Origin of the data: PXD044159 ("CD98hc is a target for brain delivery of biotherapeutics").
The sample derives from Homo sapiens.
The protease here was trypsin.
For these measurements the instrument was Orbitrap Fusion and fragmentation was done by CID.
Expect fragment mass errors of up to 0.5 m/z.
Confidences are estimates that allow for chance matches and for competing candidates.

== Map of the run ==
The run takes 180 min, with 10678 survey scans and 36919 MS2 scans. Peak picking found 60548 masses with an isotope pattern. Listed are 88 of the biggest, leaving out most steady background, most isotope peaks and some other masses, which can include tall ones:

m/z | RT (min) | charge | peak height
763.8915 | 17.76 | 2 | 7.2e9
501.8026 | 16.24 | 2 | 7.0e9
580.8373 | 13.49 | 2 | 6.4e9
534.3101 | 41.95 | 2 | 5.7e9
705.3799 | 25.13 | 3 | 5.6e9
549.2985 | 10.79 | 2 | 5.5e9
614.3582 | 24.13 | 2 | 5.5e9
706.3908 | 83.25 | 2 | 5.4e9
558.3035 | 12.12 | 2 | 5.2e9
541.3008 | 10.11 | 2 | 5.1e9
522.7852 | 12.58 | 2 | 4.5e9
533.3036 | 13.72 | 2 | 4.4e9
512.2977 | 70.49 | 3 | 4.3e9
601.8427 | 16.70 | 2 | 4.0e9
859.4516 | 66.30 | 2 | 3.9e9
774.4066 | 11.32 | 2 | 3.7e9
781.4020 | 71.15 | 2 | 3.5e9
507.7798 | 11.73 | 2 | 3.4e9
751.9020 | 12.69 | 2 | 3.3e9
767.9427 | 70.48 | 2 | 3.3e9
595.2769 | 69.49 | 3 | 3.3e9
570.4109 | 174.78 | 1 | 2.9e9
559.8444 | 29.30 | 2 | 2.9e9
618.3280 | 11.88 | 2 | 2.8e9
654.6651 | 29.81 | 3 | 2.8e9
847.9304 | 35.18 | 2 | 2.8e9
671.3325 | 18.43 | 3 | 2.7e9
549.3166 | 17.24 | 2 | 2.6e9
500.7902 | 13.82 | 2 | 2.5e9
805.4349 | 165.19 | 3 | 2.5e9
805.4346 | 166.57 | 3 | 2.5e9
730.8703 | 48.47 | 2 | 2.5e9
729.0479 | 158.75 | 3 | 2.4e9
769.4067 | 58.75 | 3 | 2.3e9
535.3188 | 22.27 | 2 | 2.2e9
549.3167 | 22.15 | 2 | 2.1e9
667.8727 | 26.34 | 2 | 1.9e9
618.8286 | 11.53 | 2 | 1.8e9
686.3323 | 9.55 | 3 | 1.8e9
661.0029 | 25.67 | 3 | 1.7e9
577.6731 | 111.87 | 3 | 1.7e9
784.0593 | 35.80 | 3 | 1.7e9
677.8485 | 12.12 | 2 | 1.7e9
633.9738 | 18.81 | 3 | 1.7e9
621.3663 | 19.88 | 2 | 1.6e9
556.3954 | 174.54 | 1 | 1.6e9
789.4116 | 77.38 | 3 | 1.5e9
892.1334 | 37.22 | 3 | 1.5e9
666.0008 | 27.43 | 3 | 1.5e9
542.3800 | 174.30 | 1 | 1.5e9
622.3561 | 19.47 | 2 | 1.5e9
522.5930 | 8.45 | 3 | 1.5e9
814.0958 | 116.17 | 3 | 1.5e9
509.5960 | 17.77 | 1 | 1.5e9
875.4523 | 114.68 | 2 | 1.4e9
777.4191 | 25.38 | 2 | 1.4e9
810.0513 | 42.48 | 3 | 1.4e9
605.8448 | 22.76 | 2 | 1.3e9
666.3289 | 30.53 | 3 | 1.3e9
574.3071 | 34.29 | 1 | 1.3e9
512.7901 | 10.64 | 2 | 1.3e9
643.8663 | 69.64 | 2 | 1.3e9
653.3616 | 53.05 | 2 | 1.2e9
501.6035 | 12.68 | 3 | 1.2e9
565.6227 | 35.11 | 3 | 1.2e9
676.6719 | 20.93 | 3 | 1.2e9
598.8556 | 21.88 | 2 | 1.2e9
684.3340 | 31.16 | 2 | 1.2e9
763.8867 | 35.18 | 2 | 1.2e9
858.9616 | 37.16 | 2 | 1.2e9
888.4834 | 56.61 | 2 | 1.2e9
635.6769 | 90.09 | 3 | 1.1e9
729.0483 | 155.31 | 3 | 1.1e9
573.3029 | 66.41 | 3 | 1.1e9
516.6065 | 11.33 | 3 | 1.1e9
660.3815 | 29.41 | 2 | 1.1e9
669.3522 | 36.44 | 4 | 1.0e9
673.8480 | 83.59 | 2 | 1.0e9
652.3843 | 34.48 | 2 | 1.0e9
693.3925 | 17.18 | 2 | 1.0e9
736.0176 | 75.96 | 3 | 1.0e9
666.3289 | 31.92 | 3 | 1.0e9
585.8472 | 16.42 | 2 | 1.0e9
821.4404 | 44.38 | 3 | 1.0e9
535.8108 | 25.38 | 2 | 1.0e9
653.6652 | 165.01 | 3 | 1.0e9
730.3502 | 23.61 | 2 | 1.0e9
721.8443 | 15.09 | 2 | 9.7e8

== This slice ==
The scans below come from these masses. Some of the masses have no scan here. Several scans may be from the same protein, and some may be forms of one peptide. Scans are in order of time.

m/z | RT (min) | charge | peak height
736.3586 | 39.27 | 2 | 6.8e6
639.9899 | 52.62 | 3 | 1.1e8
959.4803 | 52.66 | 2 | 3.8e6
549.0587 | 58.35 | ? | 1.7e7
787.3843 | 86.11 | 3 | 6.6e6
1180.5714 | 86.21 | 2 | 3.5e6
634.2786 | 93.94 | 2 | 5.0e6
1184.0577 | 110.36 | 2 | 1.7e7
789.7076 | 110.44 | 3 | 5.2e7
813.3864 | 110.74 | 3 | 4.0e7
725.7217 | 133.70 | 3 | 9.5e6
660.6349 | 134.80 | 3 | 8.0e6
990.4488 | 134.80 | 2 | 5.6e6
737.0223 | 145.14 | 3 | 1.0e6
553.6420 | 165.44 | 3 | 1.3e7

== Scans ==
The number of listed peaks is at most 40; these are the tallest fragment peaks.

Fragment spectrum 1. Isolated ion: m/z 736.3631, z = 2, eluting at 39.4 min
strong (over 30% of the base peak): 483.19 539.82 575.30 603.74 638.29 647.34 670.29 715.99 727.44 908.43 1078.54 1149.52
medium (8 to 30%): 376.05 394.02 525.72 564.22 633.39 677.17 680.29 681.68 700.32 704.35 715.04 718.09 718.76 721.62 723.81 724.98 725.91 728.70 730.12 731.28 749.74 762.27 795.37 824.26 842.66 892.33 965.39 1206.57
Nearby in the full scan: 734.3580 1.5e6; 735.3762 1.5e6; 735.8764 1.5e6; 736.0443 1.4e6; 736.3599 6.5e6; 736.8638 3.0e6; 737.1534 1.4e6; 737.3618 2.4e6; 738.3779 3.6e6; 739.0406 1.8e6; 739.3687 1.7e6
Assignment: [+229.1629]-AHNQDLGLAGSC[+57.0215]
P(correct): 99%
Other contenders: none found
Labelled peaks: 394.02 is y4; 564.22 is y6; 677.17 is y7; 680.29 is b4; 795.37 is b5; 908.43 is b6; 965.39 is b7; 483.19 is b7^2+; 1078.54 is b8; 539.82 is b8^2+; 1149.52 is b9; 575.30 is b9^2+; 1206.57 is b10; 603.74 is b10^2+; 647.34 is b11^2+; 376.05 is y4-18; 727.44 is parent-18^2+

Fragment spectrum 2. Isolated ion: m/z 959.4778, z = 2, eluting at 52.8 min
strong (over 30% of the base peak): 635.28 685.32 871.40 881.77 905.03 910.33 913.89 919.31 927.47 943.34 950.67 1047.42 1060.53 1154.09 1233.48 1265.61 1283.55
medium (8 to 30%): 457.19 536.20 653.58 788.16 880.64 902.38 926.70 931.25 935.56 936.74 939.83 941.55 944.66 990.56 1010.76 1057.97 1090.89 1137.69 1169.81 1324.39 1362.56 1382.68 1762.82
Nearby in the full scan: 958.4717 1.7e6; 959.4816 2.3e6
Assignment: [+229.1629]-LNVEGEHC[+57.0215]DVC[+57.0215]K[+229.1629]
P(correct): 99%
Other contenders: none found
Labelled peaks: 536.20 is y2; 635.28 is y3; 910.33 is y5; 1047.42 is y6; 1233.48 is y8; 1362.56 is y9; 788.16 is y11^2+; 457.19 is b2; 685.32 is b4; 871.40 is b6; 1283.55 is b9; 1382.68 is b10; 990.56 is b7-18; 950.67 is parent-18^2+

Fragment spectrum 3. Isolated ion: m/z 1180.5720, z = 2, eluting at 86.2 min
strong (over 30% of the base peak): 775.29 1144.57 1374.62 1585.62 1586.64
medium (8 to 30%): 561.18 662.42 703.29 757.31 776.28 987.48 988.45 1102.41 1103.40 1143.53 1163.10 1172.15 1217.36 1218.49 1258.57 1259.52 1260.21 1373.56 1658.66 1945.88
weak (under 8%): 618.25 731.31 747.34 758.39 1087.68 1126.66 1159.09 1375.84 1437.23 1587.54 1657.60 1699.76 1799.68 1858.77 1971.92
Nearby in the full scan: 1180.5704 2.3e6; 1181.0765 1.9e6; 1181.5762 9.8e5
Assignment: [+229.1629]-C[+57.0215]GNTIPDDDNQVVSLSPGSR
P(correct): 90%
Other contenders: none found
Labelled peaks: 703.29 is y7; 1143.53 is y11; 1258.57 is y12; 1373.56 is y13; 1585.62 is y15; 1799.68 is y17; 561.18 is b3; 662.42 is b4; 775.29 is b5; 987.48 is b7; 1102.41 is b8; 1217.36 is b9; 1657.60 is b13; 757.31 is b5-18; 747.34 is a5; 776.28 is b5 isotope; 988.45 is b7 isotope; 1218.49 is b9 isotope

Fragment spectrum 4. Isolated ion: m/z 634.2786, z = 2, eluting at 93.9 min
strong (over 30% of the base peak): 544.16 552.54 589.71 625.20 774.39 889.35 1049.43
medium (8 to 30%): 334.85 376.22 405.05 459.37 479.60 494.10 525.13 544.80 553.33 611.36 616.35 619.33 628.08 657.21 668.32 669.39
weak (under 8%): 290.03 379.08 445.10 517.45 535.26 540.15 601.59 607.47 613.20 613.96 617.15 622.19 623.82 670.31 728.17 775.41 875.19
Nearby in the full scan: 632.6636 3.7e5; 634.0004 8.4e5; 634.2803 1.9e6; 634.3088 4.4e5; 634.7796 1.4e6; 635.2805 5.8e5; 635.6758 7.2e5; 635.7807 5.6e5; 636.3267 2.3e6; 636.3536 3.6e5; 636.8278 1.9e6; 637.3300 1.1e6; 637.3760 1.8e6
Assignment: [+229.1629]-YFAYDC[+57.0215]EA
P(correct): 99%
Other contenders: none found
Labelled peaks: 379.08 is y3; 494.10 is y4; 657.21 is y5; 728.17 is y6; 875.19 is y7; 540.15 is b2; 611.36 is b3; 774.39 is b4; 889.35 is b5; 1049.43 is b6; 625.20 is parent-18^2+; 775.41 is b4 isotope

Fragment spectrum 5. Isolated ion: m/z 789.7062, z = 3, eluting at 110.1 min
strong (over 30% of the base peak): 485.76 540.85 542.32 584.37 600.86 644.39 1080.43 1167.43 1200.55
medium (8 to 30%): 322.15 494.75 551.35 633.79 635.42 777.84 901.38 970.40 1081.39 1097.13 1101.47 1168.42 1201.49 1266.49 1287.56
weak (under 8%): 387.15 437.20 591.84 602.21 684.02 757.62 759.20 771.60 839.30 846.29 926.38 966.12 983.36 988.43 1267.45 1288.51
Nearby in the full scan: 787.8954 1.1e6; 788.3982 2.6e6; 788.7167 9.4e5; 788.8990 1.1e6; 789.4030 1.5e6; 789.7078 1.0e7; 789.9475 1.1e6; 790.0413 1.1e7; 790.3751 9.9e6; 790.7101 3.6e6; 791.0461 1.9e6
Assignment: [+229.1629]-AGDEGGGQSLVSPGSC[+57.0215]LEDFR
P(correct): 99%
Other contenders: none found
Labelled peaks: 322.15 is y2; 437.20 is y3; 839.30 is y6; 926.38 is y7; 983.36 is y8; 1080.43 is y9; 540.85 is y9^2+; 1167.43 is y10; 584.37 is y10^2+; 1266.49 is y11; 633.79 is y11^2+; 602.21 is b4; 387.15 is b7^2+; 901.38 is b8; 988.43 is b9; 494.75 is b9^2+; 1101.47 is b10; 551.35 is b10^2+; 1200.55 is b11; 600.86 is b11^2+; 1287.56 is b12; 644.39 is b12^2+; 966.12 is b18^2+; 1097.13 is b20^2+; 970.40 is b9-18; 542.32 is b10-18^2+; 591.84 is b11-18^2+; 635.42 is b12-18^2+; 684.02 is b13-18^2+; 1081.39 is y9 isotope; 1168.42 is y10 isotope; 1201.49 is b11 isotope; 1267.45 is y11 isotope; 1288.51 is b12 isotope

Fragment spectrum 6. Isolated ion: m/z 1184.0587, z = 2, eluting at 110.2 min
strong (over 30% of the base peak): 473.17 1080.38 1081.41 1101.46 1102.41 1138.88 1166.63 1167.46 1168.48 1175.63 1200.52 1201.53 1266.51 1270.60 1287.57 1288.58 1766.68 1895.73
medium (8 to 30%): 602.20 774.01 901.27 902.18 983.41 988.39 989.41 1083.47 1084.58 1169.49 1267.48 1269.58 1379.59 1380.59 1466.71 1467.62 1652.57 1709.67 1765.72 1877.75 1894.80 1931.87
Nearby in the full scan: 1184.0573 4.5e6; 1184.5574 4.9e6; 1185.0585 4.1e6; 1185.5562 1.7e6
Same neutral mass as scan 5, in a different charge state and at about the same time. Recurring here: that scan's b9, b10, b11, b12, y8, y9, y10 and y11.
Assignment: [+229.1629]-AGDEGGGQSLVSPGSC[+57.0215]LEDFR
P(correct): 90%
Other contenders: none found
Labelled peaks: 983.41 is y8; 1080.38 is y9; 1167.46 is y10; 1266.51 is y11; 1379.59 is y12; 1466.71 is y13; 1765.72 is y17; 1894.80 is y18; 473.17 is b3; 602.20 is b4; 901.27 is b8; 988.39 is b9; 1101.46 is b10; 1200.52 is b11; 1287.57 is b12; 1877.75 is y18-17; 1083.47 is b10-18; 1084.58 is b10-17; 1269.58 is b12-18; 902.18 is b8 isotope; 989.41 is b9 isotope; 1102.41 is b10 isotope; 1267.48 is y11 isotope; 1288.58 is b12 isotope; 1467.62 is y13 isotope

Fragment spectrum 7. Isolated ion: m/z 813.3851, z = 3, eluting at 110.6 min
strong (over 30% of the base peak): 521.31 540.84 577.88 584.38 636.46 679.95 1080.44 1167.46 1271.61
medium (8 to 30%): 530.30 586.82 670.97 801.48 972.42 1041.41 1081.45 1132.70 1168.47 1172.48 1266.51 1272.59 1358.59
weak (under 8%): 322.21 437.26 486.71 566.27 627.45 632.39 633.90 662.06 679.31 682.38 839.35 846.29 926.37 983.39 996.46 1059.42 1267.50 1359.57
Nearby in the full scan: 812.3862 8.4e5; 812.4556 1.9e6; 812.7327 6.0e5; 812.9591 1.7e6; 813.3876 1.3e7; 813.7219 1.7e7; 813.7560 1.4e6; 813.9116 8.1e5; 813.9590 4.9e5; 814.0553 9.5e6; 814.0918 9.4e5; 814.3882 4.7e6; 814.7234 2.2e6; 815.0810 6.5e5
Relative to scan 6, the neutral mass is about 71.03 Da heavier. The peaks in common include scan 6's y8, y9, y10 and y11. Shifted by that mass: that scan's b8 to 972.42 (b9 here), b9 to 1059.42 (b10 here), b10 to 1172.48 (b11 here), b11 to 1271.61 (b12 here), b12 to 1358.59 (b13 here).
Assignment: [+229.1629]-AAGDEGGGQSLVSPGSC[+57.0215]LEDFR
P(correct): 99%
Other contenders: none found
Labelled peaks: 322.21 is y2; 437.26 is y3; 566.27 is y4; 679.31 is y5; 839.35 is y6; 926.37 is y7; 983.39 is y8; 1080.44 is y9; 540.84 is y9^2+; 1167.46 is y10; 584.38 is y10^2+; 1266.51 is y11; 633.90 is y11^2+; 972.42 is b9; 486.71 is b9^2+; 1059.42 is b10; 530.30 is b10^2+; 1172.48 is b11; 586.82 is b11^2+; 1271.61 is b12; 636.46 is b12^2+; 1358.59 is b13; 679.95 is b13^2+; 1132.70 is b21^2+; 996.46 is y19-18^2+; 1041.41 is b10-18; 577.88 is b11-18^2+; 627.45 is b12-18^2+; 670.97 is b13-18^2+; 1081.45 is y9 isotope; 1168.47 is y10 isotope; 1267.50 is y11 isotope; 1272.59 is b12 isotope; 1359.57 is b13 isotope

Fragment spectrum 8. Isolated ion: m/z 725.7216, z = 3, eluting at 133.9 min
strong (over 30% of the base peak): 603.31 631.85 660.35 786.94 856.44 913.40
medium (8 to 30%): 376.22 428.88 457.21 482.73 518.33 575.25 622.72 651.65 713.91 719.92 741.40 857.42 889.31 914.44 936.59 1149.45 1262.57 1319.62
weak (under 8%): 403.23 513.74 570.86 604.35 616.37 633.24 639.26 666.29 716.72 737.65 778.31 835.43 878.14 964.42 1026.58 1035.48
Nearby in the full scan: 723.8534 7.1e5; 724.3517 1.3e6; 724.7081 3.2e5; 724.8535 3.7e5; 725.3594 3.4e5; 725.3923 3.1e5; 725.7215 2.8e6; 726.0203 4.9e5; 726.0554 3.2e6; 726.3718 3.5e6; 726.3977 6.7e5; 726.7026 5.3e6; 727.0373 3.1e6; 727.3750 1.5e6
Assignment: [+229.1629]-LYEAEEANLGPGVSIVER
P(correct): 90%
Other contenders: none found
Labelled peaks: 403.23 is y3; 603.31 is y5; 856.44 is y8; 428.88 is y8^2+; 913.40 is y9; 457.21 is y9^2+; 1026.58 is y10; 513.74 is y10^2+; 570.86 is y11^2+; 835.43 is b5; 964.42 is b6; 482.73 is b6^2+; 1035.48 is b7; 518.33 is b7^2+; 1149.45 is b8; 575.25 is b8^2+; 1262.57 is b9; 631.85 is b9^2+; 1319.62 is b10; 660.35 is b10^2+; 786.94 is b13^2+; 936.59 is b16^2+; 741.40 is y7-18; 622.72 is b9-18^2+; 878.14 is b15-18^2+; 719.92 is parent-18^3+; 604.35 is y5 isotope; 857.42 is y8 isotope; 914.44 is y9 isotope

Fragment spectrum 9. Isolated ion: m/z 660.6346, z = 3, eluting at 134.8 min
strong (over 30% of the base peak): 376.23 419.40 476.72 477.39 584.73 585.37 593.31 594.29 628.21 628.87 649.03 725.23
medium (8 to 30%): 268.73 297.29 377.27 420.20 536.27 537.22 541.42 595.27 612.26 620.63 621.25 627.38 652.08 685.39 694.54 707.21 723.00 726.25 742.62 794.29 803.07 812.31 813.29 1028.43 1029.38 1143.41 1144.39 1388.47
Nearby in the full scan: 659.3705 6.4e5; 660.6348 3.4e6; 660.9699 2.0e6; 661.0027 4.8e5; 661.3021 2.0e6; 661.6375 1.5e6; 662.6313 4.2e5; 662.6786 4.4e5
Assignment: EGFYDLSSEDPFGC[+57.0215]K[+229.1629]
P(correct): 99%
Other contenders: none found
Labelled peaks: 376.23 is y1; 536.27 is y2; 268.73 is y2^2+; 593.31 is y3; 297.29 is y3^2+; 419.40 is y5^2+; 476.72 is y6^2+; 541.42 is y7^2+; 584.73 is y8^2+; 628.21 is y9^2+; 742.62 is y11^2+; 612.26 is b5; 725.23 is b6; 812.31 is b7; 1028.43 is b9; 1143.41 is b10; 621.25 is b11^2+; 694.54 is b12^2+; 723.00 is b13^2+; 803.07 is b14^2+; 707.21 is b6-18; 377.27 is y1 isotope; 537.22 is y2 isotope; 726.25 is b6 isotope

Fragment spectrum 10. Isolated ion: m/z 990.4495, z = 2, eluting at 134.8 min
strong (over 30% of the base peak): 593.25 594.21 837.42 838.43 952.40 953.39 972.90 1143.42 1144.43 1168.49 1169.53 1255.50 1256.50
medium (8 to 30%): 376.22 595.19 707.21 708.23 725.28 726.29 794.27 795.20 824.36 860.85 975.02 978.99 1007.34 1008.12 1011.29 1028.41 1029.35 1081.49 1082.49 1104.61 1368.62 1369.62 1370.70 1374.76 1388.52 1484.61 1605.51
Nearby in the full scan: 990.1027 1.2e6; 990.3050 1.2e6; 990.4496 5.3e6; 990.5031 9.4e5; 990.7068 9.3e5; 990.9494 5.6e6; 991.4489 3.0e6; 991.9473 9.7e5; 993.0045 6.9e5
The same neutral mass as scan 9, at another charge and at about the same time. Shared peaks include that scan's b6, b9, b10, y1 and y3.
Assignment: EGFYDLSSEDPFGC[+57.0215]K[+229.1629]
P(correct): 99%
Other contenders: none found
Labelled peaks: 376.22 is y1; 593.25 is y3; 837.42 is y5; 952.40 is y6; 1081.49 is y7; 1168.49 is y8; 1255.50 is y9; 1368.62 is y10; 824.36 is y12^2+; 725.28 is b6; 1028.41 is b9; 1143.42 is b10; 594.21 is b5-18; 707.21 is b6-18; 794.27 is b7-18; 1369.62 is b12-18; 595.19 is b5-18 isotope; 726.29 is b6 isotope; 795.20 is b7-18 isotope; 1082.49 is y7 isotope; 1370.70 is b12-18 isotope

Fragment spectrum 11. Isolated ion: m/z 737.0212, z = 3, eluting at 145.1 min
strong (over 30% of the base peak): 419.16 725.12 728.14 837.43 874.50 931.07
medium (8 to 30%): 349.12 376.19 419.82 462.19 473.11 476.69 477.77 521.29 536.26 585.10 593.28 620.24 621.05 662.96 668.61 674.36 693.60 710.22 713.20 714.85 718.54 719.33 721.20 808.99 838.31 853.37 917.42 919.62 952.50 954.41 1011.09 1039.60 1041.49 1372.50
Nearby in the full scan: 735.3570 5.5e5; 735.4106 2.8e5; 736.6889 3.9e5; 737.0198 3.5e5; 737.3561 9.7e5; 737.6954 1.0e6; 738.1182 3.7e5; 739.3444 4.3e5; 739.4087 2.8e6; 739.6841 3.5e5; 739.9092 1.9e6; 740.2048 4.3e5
Against scan 10, the neutral mass is about 229.16 Da heavier. The peaks in common include that scan's y1, y3, y5 and y6. Shifted by that mass: scan 10's b6 to 954.41, b10 to 1372.50.
Assignment: [+229.1629]-EGFYDLSSEDPFGC[+57.0215]K[+229.1629]
P(correct): 99%
Other contenders: none found
Labelled peaks: 376.19 is y1; 536.26 is y2; 593.28 is y3; 837.43 is y5; 419.16 is y5^2+; 952.50 is y6; 476.69 is y6^2+; 585.10 is y8^2+; 954.41 is b6; 1041.49 is b7; 521.29 is b7^2+; 1372.50 is b10; 808.99 is b12^2+; 838.31 is y5 isotope

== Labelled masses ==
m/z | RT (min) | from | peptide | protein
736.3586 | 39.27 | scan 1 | [+229.1629]-AHNQDLGLAGSC[+57.0215] | COL4A2 (or a close relative)
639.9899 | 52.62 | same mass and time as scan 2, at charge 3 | [+229.1629]-LNVEGEHC[+57.0215]DVC[+57.0215]K[+229.1629] | LAMB1
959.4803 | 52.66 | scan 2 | [+229.1629]-LNVEGEHC[+57.0215]DVC[+57.0215]K[+229.1629] | LAMB1
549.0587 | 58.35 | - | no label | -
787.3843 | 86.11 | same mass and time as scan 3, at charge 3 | [+229.1629]-C[+57.0215]GNTIPDDDNQVVSLSPGSR | LAMB1
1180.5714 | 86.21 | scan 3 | [+229.1629]-C[+57.0215]GNTIPDDDNQVVSLSPGSR | LAMB1
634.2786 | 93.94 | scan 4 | [+229.1629]-YFAYDC[+57.0215]EA | LAMB1
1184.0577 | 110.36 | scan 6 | [+229.1629]-AGDEGGGQSLVSPGSC[+57.0215]LEDFR | COL4A2
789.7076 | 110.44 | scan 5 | [+229.1629]-AGDEGGGQSLVSPGSC[+57.0215]LEDFR | COL4A2
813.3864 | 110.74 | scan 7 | [+229.1629]-AAGDEGGGQSLVSPGSC[+57.0215]LEDFR | COL4A2
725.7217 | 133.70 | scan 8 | [+229.1629]-LYEAEEANLGPGVSIVER | LAMB1
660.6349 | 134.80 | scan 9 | EGFYDLSSEDPFGC[+57.0215]K[+229.1629] | LAMB1
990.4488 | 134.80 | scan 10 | EGFYDLSSEDPFGC[+57.0215]K[+229.1629] | LAMB1
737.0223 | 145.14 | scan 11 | [+229.1629]-EGFYDLSSEDPFGC[+57.0215]K[+229.1629] | LAMB1
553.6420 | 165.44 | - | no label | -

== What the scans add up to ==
- Scans 1, 5, 6 and 7: 3 peptides of Collagen alpha-2(IV) chain (COL4A2, P08572). These scans cover residues 1526-1537 and 1630-1651 of its 1712 residues. 1 of the peptides could also come from a close relative.
- Scans 2, 3, 4, 8, 9, 10 and 11: 5 peptides of Laminin subunit beta-1 (LAMB1, P07942). These scans cover residues 165-172, 430-456, 556-573 and 643-662 of its 1786 residues.